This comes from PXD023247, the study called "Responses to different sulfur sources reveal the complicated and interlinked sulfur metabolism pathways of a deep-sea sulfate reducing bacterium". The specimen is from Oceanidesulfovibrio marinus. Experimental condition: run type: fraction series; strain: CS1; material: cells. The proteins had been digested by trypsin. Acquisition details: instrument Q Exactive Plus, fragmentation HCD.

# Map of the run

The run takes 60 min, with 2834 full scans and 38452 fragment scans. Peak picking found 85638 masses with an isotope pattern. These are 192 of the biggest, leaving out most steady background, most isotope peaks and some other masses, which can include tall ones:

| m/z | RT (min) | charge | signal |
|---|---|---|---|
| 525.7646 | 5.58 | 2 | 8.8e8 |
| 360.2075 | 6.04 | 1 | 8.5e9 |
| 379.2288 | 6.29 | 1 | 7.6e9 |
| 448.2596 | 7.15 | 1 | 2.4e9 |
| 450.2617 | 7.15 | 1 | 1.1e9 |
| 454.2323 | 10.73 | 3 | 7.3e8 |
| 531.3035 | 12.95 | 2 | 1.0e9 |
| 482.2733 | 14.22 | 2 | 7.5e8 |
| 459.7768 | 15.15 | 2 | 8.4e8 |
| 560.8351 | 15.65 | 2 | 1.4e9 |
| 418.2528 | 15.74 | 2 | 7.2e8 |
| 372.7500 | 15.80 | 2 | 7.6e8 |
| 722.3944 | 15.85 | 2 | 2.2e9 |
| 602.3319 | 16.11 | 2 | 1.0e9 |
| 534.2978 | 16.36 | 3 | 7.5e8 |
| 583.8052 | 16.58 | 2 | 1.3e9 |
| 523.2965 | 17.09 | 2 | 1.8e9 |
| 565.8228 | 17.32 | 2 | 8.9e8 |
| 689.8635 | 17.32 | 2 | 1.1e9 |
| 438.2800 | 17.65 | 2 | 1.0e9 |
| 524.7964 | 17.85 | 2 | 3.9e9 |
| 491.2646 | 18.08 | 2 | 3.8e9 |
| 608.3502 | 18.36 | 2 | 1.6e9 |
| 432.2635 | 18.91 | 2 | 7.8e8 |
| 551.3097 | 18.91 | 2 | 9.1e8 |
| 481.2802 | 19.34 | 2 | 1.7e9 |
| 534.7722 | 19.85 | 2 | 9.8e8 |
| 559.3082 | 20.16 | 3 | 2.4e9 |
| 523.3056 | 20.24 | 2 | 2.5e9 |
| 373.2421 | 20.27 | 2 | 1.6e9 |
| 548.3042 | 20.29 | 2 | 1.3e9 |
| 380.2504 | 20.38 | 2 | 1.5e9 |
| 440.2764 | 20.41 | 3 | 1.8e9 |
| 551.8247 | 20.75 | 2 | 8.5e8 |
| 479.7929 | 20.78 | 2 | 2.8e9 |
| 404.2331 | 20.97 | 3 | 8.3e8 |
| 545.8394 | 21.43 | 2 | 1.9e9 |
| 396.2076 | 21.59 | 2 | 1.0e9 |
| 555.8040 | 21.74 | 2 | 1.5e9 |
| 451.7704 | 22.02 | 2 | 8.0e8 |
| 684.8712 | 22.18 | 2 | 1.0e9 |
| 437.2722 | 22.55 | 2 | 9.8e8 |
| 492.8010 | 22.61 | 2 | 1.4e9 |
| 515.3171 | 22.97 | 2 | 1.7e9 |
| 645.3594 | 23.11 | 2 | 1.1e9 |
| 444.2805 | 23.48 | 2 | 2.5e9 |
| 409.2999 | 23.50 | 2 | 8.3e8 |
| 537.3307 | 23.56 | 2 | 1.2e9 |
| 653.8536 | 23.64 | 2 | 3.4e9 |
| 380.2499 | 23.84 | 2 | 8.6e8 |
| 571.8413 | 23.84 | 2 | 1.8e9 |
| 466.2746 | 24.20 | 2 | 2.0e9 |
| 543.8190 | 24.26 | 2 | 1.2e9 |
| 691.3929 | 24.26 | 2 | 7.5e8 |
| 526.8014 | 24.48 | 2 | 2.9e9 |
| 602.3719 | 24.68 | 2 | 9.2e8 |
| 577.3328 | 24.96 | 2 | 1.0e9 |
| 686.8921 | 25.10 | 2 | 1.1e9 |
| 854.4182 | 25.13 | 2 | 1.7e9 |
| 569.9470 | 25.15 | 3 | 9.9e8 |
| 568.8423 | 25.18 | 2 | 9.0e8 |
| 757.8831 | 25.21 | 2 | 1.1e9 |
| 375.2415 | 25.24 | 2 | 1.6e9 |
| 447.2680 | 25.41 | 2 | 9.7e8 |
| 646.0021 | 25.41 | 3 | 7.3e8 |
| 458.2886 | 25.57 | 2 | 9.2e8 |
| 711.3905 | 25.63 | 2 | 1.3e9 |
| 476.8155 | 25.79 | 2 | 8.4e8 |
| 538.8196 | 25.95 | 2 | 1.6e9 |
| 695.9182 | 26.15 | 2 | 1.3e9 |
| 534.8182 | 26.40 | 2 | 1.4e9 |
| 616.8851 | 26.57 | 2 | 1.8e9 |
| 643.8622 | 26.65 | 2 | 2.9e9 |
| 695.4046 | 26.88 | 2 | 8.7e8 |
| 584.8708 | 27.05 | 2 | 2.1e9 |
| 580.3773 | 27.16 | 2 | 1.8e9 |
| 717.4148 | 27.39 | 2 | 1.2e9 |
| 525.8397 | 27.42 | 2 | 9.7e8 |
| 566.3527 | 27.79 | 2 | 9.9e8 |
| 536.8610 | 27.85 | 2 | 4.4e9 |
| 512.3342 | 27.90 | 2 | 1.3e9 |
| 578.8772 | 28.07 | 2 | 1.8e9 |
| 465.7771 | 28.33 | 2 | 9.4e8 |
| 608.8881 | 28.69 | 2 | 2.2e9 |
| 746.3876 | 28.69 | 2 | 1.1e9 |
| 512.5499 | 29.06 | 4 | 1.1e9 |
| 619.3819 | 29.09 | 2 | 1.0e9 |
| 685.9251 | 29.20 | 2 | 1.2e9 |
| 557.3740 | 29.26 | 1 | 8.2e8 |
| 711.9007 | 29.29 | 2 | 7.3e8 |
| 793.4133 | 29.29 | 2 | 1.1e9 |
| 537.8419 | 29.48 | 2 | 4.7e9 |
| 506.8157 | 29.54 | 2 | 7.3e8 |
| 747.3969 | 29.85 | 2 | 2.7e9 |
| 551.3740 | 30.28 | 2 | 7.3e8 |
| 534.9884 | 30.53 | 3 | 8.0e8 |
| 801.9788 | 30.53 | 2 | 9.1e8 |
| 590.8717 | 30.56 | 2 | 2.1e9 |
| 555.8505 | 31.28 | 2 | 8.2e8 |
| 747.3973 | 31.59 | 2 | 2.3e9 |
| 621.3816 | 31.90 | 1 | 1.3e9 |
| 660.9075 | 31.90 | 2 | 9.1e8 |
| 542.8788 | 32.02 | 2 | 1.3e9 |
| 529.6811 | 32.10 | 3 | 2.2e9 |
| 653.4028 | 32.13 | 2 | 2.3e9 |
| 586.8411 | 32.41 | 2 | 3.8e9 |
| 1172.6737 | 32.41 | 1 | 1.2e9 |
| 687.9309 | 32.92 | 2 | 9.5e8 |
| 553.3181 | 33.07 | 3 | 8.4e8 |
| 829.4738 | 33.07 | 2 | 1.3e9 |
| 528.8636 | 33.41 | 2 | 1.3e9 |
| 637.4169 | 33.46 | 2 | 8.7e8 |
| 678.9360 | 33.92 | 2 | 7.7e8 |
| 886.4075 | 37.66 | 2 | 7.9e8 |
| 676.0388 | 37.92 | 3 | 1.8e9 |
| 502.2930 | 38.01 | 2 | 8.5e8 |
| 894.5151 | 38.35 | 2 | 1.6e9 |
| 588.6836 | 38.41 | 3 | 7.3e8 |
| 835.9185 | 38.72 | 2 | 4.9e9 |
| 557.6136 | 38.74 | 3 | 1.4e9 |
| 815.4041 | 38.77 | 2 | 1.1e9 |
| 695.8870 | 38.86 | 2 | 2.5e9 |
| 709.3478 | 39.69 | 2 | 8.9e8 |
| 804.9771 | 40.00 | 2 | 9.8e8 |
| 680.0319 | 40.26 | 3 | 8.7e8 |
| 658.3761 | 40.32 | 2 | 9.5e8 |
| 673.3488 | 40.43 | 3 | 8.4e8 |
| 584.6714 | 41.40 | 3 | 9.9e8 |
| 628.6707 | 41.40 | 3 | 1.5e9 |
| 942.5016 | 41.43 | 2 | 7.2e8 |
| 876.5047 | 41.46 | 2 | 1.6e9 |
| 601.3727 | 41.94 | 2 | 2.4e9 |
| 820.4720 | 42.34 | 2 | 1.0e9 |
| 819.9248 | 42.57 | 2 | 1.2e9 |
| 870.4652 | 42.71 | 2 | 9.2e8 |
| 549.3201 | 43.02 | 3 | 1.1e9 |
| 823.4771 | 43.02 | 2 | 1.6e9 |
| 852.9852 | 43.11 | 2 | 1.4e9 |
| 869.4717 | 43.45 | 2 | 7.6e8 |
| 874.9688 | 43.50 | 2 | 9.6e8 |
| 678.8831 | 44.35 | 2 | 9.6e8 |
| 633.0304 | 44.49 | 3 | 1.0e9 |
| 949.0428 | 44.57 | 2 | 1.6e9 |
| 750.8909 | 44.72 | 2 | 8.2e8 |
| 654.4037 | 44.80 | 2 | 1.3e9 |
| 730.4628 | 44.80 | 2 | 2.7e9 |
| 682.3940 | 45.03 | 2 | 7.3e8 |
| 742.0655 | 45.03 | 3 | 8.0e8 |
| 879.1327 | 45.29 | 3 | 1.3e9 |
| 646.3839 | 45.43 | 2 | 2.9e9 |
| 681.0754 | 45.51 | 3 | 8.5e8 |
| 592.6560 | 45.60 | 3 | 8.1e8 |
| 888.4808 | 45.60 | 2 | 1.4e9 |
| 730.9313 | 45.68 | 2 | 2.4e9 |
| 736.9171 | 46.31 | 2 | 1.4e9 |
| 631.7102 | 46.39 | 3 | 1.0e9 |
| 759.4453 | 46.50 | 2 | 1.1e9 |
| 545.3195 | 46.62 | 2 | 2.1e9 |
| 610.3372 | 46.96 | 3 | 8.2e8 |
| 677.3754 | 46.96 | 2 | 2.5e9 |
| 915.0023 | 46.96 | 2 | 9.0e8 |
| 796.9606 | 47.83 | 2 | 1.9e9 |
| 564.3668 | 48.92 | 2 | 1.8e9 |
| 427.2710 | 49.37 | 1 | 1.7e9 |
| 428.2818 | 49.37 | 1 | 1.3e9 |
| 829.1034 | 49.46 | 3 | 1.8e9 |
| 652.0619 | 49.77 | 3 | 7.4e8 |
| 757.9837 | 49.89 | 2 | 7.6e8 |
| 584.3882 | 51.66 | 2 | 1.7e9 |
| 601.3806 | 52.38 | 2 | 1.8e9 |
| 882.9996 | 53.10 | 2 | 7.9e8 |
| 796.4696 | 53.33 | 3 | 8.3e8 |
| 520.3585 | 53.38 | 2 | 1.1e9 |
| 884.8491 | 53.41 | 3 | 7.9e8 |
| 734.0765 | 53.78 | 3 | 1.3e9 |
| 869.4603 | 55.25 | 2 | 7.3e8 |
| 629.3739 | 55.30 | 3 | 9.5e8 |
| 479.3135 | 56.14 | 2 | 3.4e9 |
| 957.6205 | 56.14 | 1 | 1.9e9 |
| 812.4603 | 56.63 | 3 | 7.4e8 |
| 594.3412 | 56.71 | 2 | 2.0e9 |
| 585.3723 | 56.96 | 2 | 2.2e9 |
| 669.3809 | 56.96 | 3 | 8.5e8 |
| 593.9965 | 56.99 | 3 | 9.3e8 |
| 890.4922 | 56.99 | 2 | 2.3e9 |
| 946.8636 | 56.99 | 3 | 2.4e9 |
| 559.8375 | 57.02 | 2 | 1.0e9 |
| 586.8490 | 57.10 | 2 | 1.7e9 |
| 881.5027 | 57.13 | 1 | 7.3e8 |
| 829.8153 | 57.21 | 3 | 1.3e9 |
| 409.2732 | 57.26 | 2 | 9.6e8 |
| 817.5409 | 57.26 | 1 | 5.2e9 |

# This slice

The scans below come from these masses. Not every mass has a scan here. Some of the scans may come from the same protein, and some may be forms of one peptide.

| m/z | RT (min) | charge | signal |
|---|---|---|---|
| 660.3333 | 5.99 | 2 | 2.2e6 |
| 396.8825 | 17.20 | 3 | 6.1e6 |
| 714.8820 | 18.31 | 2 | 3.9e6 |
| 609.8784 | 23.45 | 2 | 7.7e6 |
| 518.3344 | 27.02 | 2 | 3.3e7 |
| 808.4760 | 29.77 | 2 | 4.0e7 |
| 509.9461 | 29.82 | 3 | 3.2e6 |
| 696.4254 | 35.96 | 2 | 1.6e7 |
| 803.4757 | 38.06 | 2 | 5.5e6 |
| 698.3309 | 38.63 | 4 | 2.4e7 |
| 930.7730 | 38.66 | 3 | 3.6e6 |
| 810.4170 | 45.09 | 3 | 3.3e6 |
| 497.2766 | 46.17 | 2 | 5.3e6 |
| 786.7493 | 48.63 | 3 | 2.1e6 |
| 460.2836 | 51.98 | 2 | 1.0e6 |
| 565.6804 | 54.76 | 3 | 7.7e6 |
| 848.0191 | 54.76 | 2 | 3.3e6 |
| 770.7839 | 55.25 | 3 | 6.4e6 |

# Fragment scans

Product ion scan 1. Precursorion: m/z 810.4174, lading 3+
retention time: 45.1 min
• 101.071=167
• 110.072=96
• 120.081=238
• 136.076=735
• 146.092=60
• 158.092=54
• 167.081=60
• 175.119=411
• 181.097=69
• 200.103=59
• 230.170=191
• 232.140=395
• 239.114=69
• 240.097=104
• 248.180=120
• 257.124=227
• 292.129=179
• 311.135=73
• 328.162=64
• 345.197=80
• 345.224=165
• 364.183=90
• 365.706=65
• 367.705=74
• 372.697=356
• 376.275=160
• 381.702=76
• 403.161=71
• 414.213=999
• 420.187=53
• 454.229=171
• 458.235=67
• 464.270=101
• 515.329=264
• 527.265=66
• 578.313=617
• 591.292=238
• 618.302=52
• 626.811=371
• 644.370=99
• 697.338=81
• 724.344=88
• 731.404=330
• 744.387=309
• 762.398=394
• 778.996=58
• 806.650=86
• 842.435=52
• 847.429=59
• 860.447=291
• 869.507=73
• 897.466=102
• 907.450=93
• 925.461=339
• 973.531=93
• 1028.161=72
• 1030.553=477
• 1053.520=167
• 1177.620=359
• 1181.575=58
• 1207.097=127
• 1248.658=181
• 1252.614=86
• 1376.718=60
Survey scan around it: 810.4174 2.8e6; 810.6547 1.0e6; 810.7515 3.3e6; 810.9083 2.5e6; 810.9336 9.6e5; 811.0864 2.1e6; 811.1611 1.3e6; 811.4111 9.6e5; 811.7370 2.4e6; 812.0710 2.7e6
Ranked matches: {"[+229.1629]-YANPSYQQAFGLESEGLIGR": 0.99}
Source protein: histidine kinase (E8L03_12605, A0ABX6NJ61)
Fragment ions: y1 +R (175.119) | y2 +G (232.140) | y3 +I (345.224) | y5 +GL (515.329) | y6 +E (644.370) | y7 +S (731.404) | y8 +E (860.447) | y9 +L (973.531) | y10 +G (1030.553) | y11 +F (1177.620) | y12 +A (1248.658) | y13 +Q (1376.718) | b2 +[+229.1629]-YA (464.270) | b3 +N (578.313) | b5 +PS (762.398) | b6 +Y (925.461) | b7 +Q (1053.520) | b8 +Q (1181.575) | b9 +A (1252.614) | y1-NH3 (158.092) | y8-H2O (842.435) | b5-H2O (744.387) | b6-H2O (907.450) | a6 (897.466) | QA internal (200.103) | QQ internal (257.124) | YQ internal (292.129) | QQA internal (328.162) | YQQ internal (420.187) | imm Q (101.071) | imm F (120.081) | imm Y (136.076) | intact tag (230.170)

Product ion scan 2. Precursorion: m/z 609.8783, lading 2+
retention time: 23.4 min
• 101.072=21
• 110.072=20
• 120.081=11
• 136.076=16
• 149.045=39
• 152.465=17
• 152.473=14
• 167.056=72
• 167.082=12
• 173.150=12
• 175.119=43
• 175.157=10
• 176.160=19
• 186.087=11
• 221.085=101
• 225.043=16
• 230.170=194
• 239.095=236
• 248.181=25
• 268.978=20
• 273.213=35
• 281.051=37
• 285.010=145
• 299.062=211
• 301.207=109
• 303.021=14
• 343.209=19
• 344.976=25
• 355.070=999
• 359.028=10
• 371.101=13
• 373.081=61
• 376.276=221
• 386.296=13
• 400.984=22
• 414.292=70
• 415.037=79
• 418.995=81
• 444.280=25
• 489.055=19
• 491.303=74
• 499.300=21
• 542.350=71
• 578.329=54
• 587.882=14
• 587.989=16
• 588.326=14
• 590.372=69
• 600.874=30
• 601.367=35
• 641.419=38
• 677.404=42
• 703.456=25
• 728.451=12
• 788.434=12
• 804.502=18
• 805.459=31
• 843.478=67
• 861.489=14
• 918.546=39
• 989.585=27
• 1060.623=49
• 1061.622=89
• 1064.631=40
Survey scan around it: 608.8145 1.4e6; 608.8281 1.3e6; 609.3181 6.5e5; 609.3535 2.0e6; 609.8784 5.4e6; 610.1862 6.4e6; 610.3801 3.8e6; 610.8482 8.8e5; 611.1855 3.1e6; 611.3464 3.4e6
Ranked matches: {"[+229.1629]-ALQVSDK[+229.1629]": 0.99}
Source protein: Peroxiredoxin (DQK91_00535, A0A6P1ZPG7)
Fragment ions: y1 +K[+229.1629] (376.276) | y2 +D (491.303) | y3 +S (578.329) | y4 +V (677.404) | y5 +Q (805.459) | y6 +L (918.546) | b1 +[+229.1629]-A (301.207) | b2 +L (414.292) | b3 +Q (542.350) | b4 +V (641.419) | b5 +S (728.451) | b6 +D (843.478) | y5-NH3 (788.434) | a1 (273.213) | a2 (386.296) | parent-H2O 2+ (600.874) | parent-NH3 2+ (601.367) | imm Q (101.072) | intact tag (230.170)

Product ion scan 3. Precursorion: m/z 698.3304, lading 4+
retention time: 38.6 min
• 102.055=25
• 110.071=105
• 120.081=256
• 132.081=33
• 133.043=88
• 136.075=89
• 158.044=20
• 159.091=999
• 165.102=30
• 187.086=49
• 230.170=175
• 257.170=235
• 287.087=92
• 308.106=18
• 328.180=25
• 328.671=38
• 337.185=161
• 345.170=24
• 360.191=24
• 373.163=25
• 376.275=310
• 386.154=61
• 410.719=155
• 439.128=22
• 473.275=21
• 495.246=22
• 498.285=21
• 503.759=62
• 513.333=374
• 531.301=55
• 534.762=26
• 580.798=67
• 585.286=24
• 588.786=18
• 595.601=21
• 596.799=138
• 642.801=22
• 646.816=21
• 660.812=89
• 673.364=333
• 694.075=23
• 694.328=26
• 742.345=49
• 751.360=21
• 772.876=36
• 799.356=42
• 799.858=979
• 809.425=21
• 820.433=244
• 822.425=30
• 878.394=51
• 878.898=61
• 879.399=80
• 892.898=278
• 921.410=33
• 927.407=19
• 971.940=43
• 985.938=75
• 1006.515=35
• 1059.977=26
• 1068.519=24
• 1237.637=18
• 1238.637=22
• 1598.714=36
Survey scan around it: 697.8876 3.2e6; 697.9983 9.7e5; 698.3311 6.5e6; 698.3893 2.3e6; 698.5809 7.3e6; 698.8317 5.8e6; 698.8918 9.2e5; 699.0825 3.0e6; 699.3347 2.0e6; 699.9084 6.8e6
Ranked matches: {"[+229.1629]-ERPQQYEC[+57.0215]YDWWFC[+57.0215]HK[+229.1629]": 0.99}
Source protein: Peroxiredoxin (DQK91_00535, A0A6P1ZPG7)
Fragment ions: y1 +K[+229.1629] (376.275) | y2 +H (513.333) | y2 2+ (257.170) | y3 +C[+57.0215] (673.364) | y3 2+ (337.185) | y4 +F (820.433) | y4 2+ (410.719) | y5 +W (1006.515) | y5 2+ (503.759) | y6 2+ +W (596.799) | b7 2+ (580.798) | b8 2+ +C[+57.0215] (660.812) | b9 2+ +Y (742.345) | b10 +D (1598.714) | b10 2+ (799.858) | b11 2+ +W (892.898) | b12 2+ +W (985.938) | y3-NH3 2+ (328.671) | y5-NH3 2+ (495.246) | b2-NH3 (498.285) | parent-NH3 4+ (694.075) | FC[+57.0215] internal (308.106) | WW-CO internal (345.170) | WW internal (373.163) | C[+57.0215]YD internal (439.128) | imm E (102.055) | imm H (110.071) | imm F (120.081) | imm C(cam) (133.043) | imm Y (136.075) | imm W (159.091) | intact tag (230.170) | parent-NH3 4+ 13C (694.328)

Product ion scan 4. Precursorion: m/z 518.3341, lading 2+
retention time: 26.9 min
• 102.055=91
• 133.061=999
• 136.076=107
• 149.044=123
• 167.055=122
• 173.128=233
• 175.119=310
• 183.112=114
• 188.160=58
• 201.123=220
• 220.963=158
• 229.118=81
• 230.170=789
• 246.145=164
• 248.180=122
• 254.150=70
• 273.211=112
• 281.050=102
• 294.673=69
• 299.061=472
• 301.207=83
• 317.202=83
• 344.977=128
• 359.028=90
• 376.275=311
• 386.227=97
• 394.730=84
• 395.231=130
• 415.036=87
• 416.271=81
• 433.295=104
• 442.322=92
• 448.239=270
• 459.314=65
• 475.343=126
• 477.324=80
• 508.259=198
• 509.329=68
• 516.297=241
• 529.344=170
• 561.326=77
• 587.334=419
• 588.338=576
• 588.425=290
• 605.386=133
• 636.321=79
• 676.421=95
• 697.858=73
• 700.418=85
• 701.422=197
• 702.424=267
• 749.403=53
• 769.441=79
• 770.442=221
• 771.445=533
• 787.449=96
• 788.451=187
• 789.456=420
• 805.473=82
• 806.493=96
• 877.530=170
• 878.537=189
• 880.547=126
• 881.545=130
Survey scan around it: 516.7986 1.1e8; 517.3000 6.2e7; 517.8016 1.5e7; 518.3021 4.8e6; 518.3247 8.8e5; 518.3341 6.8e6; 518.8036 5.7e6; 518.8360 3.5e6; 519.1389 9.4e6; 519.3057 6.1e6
Ranked matches: unassigned

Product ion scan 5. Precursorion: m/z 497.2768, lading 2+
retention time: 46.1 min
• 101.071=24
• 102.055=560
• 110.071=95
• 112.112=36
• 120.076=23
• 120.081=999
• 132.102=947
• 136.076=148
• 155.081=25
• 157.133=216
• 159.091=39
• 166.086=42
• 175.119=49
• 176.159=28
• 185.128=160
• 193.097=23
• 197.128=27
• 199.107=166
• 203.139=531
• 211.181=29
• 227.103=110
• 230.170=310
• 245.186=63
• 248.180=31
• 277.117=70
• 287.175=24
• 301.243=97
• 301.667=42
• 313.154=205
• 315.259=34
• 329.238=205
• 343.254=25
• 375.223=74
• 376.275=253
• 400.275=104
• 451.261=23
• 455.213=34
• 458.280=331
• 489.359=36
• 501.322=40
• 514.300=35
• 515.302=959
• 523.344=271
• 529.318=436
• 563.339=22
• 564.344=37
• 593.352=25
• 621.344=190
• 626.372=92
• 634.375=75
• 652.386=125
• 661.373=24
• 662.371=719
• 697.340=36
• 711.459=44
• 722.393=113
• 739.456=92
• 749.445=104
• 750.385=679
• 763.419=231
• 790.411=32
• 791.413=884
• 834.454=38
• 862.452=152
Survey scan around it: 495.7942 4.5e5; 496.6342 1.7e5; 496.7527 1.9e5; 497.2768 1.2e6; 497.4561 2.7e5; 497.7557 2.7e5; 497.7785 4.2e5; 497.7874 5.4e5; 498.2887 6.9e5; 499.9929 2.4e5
Ranked matches: {"[+229.1629]-VADFEAL": 0.98}
Source protein: Peroxiredoxin (DQK91_00535, A0A6P1ZPG7)
Fragment ions: y1 +L (132.102) | y2 +A (203.139) | b1 +[+229.1629]-V (329.238) | b2 +A (400.275) | b3 +D (515.302) | b4 +F (662.371) | b5 +E (791.413) | b6 +A (862.452) | y2-H2O (185.128) | a1 (301.243) | a4 (634.375) | a5 (763.419) | a6 (834.454) | FE internal (277.117) | imm E (102.055) | imm F (120.081) | intact tag (230.170)

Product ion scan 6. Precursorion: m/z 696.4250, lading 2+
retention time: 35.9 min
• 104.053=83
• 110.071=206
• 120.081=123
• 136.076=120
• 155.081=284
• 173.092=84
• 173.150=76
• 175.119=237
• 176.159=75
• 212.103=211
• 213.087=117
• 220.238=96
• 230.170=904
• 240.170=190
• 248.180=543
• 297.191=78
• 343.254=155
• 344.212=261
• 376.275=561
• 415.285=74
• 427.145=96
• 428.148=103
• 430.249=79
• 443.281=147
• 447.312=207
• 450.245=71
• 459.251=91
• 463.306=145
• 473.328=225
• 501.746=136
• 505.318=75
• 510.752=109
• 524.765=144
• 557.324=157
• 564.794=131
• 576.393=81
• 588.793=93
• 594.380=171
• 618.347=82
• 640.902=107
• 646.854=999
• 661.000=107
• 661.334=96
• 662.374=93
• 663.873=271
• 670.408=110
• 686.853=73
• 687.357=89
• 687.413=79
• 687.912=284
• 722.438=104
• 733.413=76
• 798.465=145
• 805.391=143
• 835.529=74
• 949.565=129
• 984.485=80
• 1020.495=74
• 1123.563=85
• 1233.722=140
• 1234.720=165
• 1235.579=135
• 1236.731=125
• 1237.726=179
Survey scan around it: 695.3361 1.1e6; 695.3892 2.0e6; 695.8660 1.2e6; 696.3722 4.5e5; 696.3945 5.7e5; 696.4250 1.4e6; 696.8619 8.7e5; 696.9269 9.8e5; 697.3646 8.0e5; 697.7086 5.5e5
Ranked matches: {"[+229.1629]-NVNLQFAK[+229.1629]": 0.99}
Source protein: N-acetylmuramoyl-L-alanine amidase (DQK91_03325, A0A6P1ZKT7)
Fragment ions: y1 +K[+229.1629] (376.275) | y2 +A (447.312) | y3 +F (594.380) | y4 +Q (722.438) | y5 +L (835.529) | y6 +N (949.565) | b1 +[+229.1629]-N (344.212) | b2 +V (443.281) | b3 +N (557.324) | b4 +L (670.408) | b5 +Q (798.465) | a2 (415.285) | parent-H2O 2+ (687.413) | parent-NH3 2+ (687.912) | imm F (120.081) | intact tag (230.170)

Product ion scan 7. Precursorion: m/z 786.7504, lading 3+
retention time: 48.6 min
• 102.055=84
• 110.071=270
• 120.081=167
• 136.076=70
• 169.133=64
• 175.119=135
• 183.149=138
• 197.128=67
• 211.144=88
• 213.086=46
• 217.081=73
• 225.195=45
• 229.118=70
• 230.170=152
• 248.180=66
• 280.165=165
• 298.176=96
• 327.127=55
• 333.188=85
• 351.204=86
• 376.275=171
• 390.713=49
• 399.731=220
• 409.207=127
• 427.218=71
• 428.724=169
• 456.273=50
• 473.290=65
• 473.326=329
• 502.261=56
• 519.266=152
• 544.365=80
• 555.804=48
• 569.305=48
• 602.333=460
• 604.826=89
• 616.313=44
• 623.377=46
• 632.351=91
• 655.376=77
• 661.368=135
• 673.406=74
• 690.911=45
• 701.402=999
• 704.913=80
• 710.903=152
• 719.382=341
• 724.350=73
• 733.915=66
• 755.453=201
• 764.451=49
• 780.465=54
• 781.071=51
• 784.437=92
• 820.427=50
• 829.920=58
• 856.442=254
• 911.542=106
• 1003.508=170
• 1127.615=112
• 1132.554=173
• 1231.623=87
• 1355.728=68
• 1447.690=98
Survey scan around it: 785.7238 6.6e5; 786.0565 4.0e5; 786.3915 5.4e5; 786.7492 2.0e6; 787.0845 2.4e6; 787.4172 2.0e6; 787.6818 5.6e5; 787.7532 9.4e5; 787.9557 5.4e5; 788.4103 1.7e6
Ranked matches: {"[+229.1629]-SGVEVPISEVEFHSIWGTR": 0.99}
Source protein: Phosphate uptake regulator PhoU (DQK91_12530, A0A6P1ZI39)
Fragment ions: y1 +R (175.119) | y3 +GT (333.188) | y4 +W (519.266) | y5 +I (632.351) | y6 +S (719.382) | y7 +H (856.442) | y7 2+ (428.724) | y8 +F (1003.508) | y8 2+ (502.261) | y9 +E (1132.554) | y10 +V (1231.623) | y10 2+ (616.313) | y12 +SE (1447.690) | y12 2+ (724.350) | b3 +[+229.1629]-SGV (473.290) | b4 +E (602.333) | b5 +V (701.402) | b7 +PI (911.542) | b9 +SE (1127.615) | b11 +VE (1355.728) | b13 2+ +FH (820.427) | a5 (673.406) | parent-NH3 3+ (781.071) | VP-CO internal (169.133) | PI-CO internal (183.149) | VP internal (197.128) | PI internal (211.144) | SE internal (217.081) | VE internal (229.118) | PIS-H2O internal (280.165) | PIS internal (298.176) | PISE internal (427.218) | imm E (102.055) | imm H (110.071) | imm F (120.081) | intact tag (230.170)

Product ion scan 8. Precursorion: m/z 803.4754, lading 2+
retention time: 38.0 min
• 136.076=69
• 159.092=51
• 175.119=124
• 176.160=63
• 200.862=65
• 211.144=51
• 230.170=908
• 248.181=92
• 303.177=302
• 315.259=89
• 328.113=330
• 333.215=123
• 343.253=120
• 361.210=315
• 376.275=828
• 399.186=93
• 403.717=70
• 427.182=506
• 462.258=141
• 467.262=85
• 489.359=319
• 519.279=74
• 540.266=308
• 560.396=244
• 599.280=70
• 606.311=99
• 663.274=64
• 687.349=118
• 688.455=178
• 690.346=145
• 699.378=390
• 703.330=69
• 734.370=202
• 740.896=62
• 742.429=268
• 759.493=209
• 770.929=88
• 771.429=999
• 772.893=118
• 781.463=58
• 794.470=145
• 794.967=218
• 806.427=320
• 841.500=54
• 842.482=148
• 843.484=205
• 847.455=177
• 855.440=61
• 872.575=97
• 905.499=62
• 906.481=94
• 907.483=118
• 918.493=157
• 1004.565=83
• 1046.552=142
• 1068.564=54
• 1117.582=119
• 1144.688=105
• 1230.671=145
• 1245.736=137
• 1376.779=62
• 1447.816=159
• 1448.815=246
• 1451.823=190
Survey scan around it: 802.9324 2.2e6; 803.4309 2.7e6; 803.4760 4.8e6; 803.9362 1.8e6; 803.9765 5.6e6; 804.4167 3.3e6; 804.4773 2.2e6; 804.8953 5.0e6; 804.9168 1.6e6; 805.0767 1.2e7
Ranked matches: {"[+229.1629]-MTGSQLAQALK[+229.1629]": 0.99}
Source protein: histidine kinase (E8L03_12605, A0ABX6NJ61)
Fragment ions: y1 +K[+229.1629] (376.275) | y2 +L (489.359) | y3 +A (560.396) | y4 +Q (688.455) | y5 +A (759.493) | y6 +L (872.575) | y9 +GSQ (1144.688) | y10 +T (1245.736) | b1 +[+229.1629]-M (361.210) | b2 +T (462.258) | b3 +G (519.279) | b4 +S (606.311) | b5 +Q (734.370) | b6 +L (847.455) | b7 +A (918.493) | b8 +Q (1046.552) | b9 +A (1117.582) | b10 +L (1230.671) | a1 (333.215) | parent-H2O 2+ (794.470) | intact tag (230.170) | parent-H2O 2+ 13C (794.967)

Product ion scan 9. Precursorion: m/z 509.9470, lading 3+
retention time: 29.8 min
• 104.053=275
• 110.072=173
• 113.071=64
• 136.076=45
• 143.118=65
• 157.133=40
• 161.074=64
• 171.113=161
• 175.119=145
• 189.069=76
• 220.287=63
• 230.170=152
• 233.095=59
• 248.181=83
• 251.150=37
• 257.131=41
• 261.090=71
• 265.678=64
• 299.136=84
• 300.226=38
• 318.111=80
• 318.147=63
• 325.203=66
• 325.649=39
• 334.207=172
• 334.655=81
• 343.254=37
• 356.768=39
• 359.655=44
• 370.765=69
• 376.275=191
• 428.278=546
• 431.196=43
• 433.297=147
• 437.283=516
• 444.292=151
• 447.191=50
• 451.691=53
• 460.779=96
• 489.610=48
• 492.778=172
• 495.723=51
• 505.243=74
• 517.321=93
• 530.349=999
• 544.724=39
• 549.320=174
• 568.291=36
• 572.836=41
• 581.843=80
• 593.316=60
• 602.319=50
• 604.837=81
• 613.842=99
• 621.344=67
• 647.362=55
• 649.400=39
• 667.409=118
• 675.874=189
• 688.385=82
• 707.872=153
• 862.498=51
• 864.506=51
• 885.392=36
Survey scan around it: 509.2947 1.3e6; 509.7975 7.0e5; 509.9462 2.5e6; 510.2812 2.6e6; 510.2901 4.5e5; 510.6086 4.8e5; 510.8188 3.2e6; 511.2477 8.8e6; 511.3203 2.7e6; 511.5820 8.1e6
Ranked matches: {"IGMELGM[+15.9949]IHPGK[+229.1629]": 0.99}
Source protein: Peroxiredoxin (DQK91_00535, A0A6P1ZPG7)
Fragment ions: y1 +K[+229.1629] (376.275) | y2 +G (433.297) | y3 +P (530.349) | y3 2+ (265.678) | y4 +H (667.409) | y4 2+ (334.207) | y7 2+ +GM[+15.9949]I (492.778) | y8 2+ +L (549.320) | y9 2+ +E (613.842) | y11 2+ +GM (707.872) | b2 +IG (171.113) | b4 +ME (431.196) | y4-H2O (649.400) | y7-CH4SO 2+ (460.779) | y8-CH4SO 2+ (517.321) | y9-CH4SO 2+ (581.843) | y9-H2O 2+ (604.837) | y11-CH4SO 2+ (675.874) | a2 (143.118) | GM-CO internal (161.074) | GM internal (189.069) | ME-CO internal (233.095) | IH internal (251.150) | ME internal (261.090) | GME internal (318.111) | LGM[+15.9949] internal (318.147) | ELGM[+15.9949] internal (447.191) | imm M (104.053) | imm H (110.072) | intact tag (230.170)

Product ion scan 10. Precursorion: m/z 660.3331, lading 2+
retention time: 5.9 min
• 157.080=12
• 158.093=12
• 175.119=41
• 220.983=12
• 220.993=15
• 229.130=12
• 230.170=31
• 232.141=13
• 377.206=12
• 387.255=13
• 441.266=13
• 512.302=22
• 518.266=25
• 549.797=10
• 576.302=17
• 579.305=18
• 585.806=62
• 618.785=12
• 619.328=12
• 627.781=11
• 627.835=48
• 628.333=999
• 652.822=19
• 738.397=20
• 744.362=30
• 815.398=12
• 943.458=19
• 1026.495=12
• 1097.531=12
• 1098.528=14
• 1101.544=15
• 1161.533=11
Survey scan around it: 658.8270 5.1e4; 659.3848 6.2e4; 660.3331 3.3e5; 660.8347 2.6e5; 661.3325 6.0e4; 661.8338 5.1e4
Ranked matches: {"[+229.1629]-M[+15.9949]QAPEQGSAR": 0.90}
Source protein: histidine kinase (E8L03_12605, A0ABX6NJ61)
Fragment ions: y1 +R (175.119) | y5 (518.266) | y7 +PE (744.362) | y8 +A (815.398) | y9 +Q (943.458) | b1 +[+229.1629]-M[+15.9949] (377.206) | b3 +QA (576.302) | y1-NH3 (158.093) | y2-NH3 (229.130) | b2-CH4SO (441.266) | b3-CH4SO (512.302) | b5-CH4SO (738.397) | parent-CH4SO 2+ (628.333) | intact tag (230.170)

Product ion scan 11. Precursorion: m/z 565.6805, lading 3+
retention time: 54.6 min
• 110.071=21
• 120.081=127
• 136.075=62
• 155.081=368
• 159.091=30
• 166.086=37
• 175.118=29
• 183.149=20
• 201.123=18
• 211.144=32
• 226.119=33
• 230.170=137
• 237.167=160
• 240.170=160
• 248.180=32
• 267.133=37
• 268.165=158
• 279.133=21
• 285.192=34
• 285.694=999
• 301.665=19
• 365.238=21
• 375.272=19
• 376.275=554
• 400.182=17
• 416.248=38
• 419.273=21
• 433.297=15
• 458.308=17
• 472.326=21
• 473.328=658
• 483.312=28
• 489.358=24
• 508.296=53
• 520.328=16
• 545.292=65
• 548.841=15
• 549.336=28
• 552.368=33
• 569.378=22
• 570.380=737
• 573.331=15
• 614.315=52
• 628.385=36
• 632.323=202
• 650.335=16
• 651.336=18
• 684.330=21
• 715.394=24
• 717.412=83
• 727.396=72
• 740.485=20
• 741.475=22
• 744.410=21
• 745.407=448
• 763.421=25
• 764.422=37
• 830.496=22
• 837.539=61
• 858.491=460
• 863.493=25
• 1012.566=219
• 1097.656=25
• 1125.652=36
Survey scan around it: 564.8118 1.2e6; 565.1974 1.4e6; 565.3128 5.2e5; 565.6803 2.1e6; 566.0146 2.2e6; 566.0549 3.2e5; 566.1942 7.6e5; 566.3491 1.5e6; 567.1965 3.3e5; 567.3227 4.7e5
Ranked matches: {"[+229.1629]-WESILPGLPPK[+229.1629]": 0.99}
Source protein: Phosphate uptake regulator PhoU (DQK91_12530, A0A6P1ZI39)
Fragment ions: y1 +K[+229.1629] (376.275) | y2 +P (473.328) | y2 2+ (237.167) | y3 +P (570.380) | y3 2+ (285.694) | y5 +GL (740.485) | y6 +P (837.539) | y6 2+ (419.273) | b1 +[+229.1629]-W (416.248) | b2 +E (545.292) | b3 +S (632.323) | b4 +I (745.407) | b5 +L (858.491) | b7 +PG (1012.566) | b8 +L (1125.652) | y3-H2O (552.368) | b3-H2O (614.315) | b4-H2O (727.396) | a4 (717.412) | a5 (830.496) | a8 (1097.656) | PG internal (155.081) | LP-CO internal (183.149) | SI internal (201.123) | LP internal (211.144) | LPG internal (268.165) | imm W (159.091) | intact tag (230.170)

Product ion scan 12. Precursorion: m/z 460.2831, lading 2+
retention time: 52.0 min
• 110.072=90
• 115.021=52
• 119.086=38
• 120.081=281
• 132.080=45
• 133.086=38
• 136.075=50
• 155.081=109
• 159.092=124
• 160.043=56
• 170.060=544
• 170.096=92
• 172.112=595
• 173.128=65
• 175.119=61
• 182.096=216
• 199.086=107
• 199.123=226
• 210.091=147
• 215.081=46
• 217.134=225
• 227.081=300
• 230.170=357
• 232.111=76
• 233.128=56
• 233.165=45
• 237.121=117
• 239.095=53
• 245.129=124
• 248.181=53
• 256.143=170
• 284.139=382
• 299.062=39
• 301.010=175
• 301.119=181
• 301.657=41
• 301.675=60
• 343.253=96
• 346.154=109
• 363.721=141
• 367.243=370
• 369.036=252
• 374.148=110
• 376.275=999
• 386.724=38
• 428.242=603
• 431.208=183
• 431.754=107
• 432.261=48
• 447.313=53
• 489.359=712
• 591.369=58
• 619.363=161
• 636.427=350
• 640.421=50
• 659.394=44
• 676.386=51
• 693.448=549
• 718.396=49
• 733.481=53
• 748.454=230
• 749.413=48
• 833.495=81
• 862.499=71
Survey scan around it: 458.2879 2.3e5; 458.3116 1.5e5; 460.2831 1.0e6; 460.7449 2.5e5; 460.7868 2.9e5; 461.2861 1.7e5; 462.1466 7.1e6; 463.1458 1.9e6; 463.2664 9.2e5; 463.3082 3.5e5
Ranked matches: unassigned

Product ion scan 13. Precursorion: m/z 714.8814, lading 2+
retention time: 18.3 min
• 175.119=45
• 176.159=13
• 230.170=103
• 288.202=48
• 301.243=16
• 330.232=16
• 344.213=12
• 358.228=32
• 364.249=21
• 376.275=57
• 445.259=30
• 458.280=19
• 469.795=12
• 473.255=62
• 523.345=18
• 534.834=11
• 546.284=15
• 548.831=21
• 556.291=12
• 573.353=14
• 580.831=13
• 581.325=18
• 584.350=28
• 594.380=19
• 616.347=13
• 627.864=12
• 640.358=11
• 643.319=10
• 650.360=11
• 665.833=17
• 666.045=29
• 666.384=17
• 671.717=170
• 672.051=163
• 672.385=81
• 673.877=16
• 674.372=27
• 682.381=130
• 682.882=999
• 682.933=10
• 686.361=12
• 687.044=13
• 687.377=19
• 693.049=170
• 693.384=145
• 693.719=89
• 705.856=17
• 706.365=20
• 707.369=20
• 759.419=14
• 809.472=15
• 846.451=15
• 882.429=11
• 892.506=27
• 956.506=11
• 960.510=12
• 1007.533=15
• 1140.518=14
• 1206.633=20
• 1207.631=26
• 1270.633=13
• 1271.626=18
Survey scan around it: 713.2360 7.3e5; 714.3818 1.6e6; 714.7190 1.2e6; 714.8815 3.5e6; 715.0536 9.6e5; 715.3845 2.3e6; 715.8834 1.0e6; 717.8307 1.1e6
Ranked matches: {"[+229.1629]-QDM[+15.9949]SQAFK[+229.1629]": 0.90}
Source protein: Phosphate uptake regulator PhoU (DQK91_12530, A0A6P1ZI39)
Fragment ions: y1 +K[+229.1629] (376.275) | y2 +F (523.345) | y3 +A (594.380) | y5 +SQ (809.472) | y6 +M[+15.9949] (956.506) | b1 +[+229.1629]-Q (358.228) | b2 +D (473.255) | y6-CH4SO (892.506) | y7-CH4SO (1007.533) | b3-CH4SO (556.291) | a1 (330.232) | a2 (445.259) | parent-CH4SO 2+ (682.882) | parent-NH3 2+ (706.365) | intact tag (230.170)

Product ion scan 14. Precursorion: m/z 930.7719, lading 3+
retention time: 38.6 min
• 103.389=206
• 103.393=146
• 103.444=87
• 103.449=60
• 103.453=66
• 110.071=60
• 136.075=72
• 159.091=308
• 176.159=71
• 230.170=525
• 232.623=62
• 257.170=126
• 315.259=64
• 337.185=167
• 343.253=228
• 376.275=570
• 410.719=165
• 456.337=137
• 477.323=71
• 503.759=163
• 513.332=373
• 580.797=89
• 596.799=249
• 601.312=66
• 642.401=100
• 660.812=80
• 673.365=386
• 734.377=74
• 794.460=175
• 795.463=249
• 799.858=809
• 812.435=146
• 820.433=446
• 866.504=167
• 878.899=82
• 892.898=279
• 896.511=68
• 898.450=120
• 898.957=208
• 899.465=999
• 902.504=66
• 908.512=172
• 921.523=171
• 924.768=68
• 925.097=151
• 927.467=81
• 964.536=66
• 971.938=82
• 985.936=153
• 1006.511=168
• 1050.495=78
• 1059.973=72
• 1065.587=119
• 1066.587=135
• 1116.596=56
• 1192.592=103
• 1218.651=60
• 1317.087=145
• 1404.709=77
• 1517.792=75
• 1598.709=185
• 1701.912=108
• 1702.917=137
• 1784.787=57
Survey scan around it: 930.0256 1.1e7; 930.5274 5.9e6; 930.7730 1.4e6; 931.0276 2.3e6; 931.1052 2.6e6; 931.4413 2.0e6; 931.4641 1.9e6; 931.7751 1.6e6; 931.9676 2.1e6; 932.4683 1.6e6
Same neutral mass as scan 3, in a different charge state and at about the same time. The peaks in common include scan 3's y2 2+, y3, y3 2+, y4, y4 2+, y5, y5 2+ and y6 2+.
Ranked matches: {"[+229.1629]-ERPQQYEC[+57.0215]YDWWFC[+57.0215]HK[+229.1629]": 0.99}
Source protein: Peroxiredoxin (DQK91_00535, A0A6P1ZPG7)
Fragment ions: y1 +K[+229.1629] (376.275) | y2 +H (513.332) | y2 2+ (257.170) | y3 +C[+57.0215] (673.365) | y3 2+ (337.185) | y4 +F (820.433) | y4 2+ (410.719) | y5 +W (1006.511) | y5 2+ (503.759) | y6 +W (1192.592) | y6 2+ (596.799) | b7 2+ (580.797) | b8 2+ +C[+57.0215] (660.812) | b10 +YD (1598.709) | b10 2+ (799.858) | b11 +W (1784.787) | b11 2+ (892.898) | b12 2+ +W (985.936) | parent-H2O 3+ (924.768) | parent-NH3 3+ (925.097) | imm H (110.071) | imm Y (136.075) | imm W (159.091) | intact tag (230.170)

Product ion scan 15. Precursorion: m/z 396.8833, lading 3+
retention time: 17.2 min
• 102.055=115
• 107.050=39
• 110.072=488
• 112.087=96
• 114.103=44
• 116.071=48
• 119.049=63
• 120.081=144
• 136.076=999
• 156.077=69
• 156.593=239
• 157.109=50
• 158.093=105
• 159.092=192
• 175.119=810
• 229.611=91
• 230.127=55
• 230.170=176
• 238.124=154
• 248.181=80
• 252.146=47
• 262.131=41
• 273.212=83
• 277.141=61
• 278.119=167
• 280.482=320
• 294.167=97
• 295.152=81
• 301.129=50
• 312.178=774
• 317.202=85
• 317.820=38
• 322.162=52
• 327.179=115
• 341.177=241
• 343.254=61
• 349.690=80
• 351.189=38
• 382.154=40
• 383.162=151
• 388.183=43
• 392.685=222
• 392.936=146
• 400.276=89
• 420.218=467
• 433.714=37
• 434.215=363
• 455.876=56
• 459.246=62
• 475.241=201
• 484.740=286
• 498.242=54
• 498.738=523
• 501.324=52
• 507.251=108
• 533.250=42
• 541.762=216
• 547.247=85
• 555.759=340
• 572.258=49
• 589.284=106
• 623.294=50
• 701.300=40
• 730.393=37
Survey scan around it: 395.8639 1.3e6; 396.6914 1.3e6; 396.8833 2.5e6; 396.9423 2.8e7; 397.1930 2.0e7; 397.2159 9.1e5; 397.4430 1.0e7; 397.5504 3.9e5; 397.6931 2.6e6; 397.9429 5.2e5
Ranked matches: {"[+229.1629]-LGTNDFHR": 0.99}
Source protein: Peptidyl-tRNA hydrolase (pth, A0A6P1ZK17)
Fragment ions: y1 +R (175.119) | y2 +H (312.178) | y2 2+ (156.593) | y3 +F (459.246) | y3 2+ (230.127) | b1 +[+229.1629]-L (343.254) | b2 +G (400.276) | b3 +T (501.324) | b5 +ND (730.393) | y1-H2O (157.109) | y1-NH3 (158.093) | y2-H2O (294.167) | y2-NH3 (295.152) | imm H (110.072) | imm R-NH3 (112.087) | imm F (120.081) | intact tag (230.170)

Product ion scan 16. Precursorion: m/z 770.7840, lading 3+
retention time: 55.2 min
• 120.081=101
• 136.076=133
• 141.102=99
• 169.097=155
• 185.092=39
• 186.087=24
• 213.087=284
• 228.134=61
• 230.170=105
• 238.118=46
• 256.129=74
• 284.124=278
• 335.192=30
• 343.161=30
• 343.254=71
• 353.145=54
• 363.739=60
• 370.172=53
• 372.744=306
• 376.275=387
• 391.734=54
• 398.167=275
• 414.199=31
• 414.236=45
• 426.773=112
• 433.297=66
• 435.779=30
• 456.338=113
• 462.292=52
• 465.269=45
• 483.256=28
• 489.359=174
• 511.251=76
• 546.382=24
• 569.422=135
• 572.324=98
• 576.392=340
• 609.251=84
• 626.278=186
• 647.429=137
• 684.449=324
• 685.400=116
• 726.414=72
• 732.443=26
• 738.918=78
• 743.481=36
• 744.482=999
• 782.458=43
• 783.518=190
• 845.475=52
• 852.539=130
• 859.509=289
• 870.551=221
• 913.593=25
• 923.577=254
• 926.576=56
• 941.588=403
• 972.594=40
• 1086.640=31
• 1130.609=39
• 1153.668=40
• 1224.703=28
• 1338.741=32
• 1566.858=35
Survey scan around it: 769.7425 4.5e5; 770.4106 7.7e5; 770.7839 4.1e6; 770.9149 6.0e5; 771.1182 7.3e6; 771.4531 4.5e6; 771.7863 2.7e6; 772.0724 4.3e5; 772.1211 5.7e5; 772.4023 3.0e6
Ranked matches: {"[+229.1629]-LLIDVSAPDANLDPASLK[+229.1629]": 0.99}
Source protein: N-acetylmuramoyl-L-alanine amidase (DQK91_03325, A0A6P1ZKT7)
Fragment ions: y1 +K[+229.1629] (376.275) | y2 +L (489.359) | y3 +S (576.392) | y4 +A (647.429) | y5 +P (744.482) | y5 2+ (372.744) | y6 +D (859.509) | y7 +L (972.594) | y8 +N (1086.640) | b1 +[+229.1629]-L (343.254) | b2 +L (456.338) | b3 +I (569.422) | b4 +D (684.449) | b5 +V (783.518) | b6 +S (870.551) | b7 +A (941.588) | b9 +PD (1153.668) | b10 +A (1224.703) | b11 +N (1338.741) | b13 +LD (1566.858) | y5-H2O 2+ (363.739) | b6-H2O (852.539) | b7-H2O (923.577) | a7 (913.593) | AP-CO internal (141.102) | AP internal (169.097) | PD-CO internal (185.092) | AN internal (186.087) | PD internal (213.087) | NL internal (228.134) | SAP-H2O internal (238.118) | SAP internal (256.129) | APD internal (284.124) | NLD internal (343.161) | PDAN internal (398.167) | DANL internal (414.199) | PDANL internal (511.251) | PDANLD internal (626.278) | intact tag (230.170)

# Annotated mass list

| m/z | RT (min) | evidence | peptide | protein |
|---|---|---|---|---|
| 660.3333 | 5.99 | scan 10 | [+229.1629]-M[+15.9949]QAPEQGSAR | histidine kinase (A0ABX6NJ61) |
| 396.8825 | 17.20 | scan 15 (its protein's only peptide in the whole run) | [+229.1629]-LGTNDFHR | pth (rests on one peptide) |
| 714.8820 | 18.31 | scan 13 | [+229.1629]-QDM[+15.9949]SQAFK[+229.1629] | Phosphate uptake regulator PhoU (A0A6P1ZI39) |
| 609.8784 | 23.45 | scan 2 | [+229.1629]-ALQVSDK[+229.1629] | Peroxiredoxin (A0A6P1ZPG7) |
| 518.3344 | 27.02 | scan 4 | unassigned | - |
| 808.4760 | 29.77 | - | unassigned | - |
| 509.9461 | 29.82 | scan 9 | IGMELGM[+15.9949]IHPGK[+229.1629] | Peroxiredoxin (A0A6P1ZPG7) |
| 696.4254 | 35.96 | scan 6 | [+229.1629]-NVNLQFAK[+229.1629] | N-acetylmuramoyl-L-alanine amidase (A0A6P1ZKT7) |
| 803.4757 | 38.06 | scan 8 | [+229.1629]-MTGSQLAQALK[+229.1629] | histidine kinase (A0ABX6NJ61) |
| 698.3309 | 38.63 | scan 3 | [+229.1629]-ERPQQYEC[+57.0215]YDWWFC[+57.0215]HK[+229.1629] | Peroxiredoxin (A0A6P1ZPG7) |
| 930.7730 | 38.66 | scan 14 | [+229.1629]-ERPQQYEC[+57.0215]YDWWFC[+57.0215]HK[+229.1629] | Peroxiredoxin (A0A6P1ZPG7) |
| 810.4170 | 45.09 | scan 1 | [+229.1629]-YANPSYQQAFGLESEGLIGR | histidine kinase (A0ABX6NJ61) |
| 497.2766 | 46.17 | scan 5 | [+229.1629]-VADFEAL | Peroxiredoxin (A0A6P1ZPG7) |
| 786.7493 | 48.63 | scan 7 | [+229.1629]-SGVEVPISEVEFHSIWGTR | Phosphate uptake regulator PhoU (A0A6P1ZI39) |
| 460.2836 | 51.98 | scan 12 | unassigned | - |
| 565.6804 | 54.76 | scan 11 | [+229.1629]-WESILPGLPPK[+229.1629] | Phosphate uptake regulator PhoU (A0A6P1ZI39) |
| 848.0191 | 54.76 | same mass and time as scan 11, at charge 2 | [+229.1629]-WESILPGLPPK[+229.1629] | Phosphate uptake regulator PhoU (A0A6P1ZI39) |
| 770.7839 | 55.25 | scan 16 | [+229.1629]-LLIDVSAPDANLDPASLK[+229.1629] | N-acetylmuramoyl-L-alanine amidase (A0A6P1ZKT7) |

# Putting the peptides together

- Scans 1, 8 and 10: 3 peptides of histidine kinase (E8L03_12605, A0ABX6NJ61). These scans cover residues 531-550, 780-789 and 1054-1064 of its 1125 residues.
- Scans 2, 3, 5, 9 and 14: 4 peptides of Peroxiredoxin (DQK91_00535, A0A6P1ZPG7). These scans cover residues 60-66, 108-119, 159-165 and 197-212 of its 216 residues.
- Scans 6 and 16: 2 peptides of N-acetylmuramoyl-L-alanine amidase (DQK91_03325, A0A6P1ZKT7). These scans cover residues 324-341 and 450-457 of its 649 residues.
- Scans 7, 11 and 13: 3 peptides of Phosphate uptake regulator PhoU (DQK91_12530, A0A6P1ZI39). These scans cover residues 141-148, 228-246 and 302-312 of its 568 residues.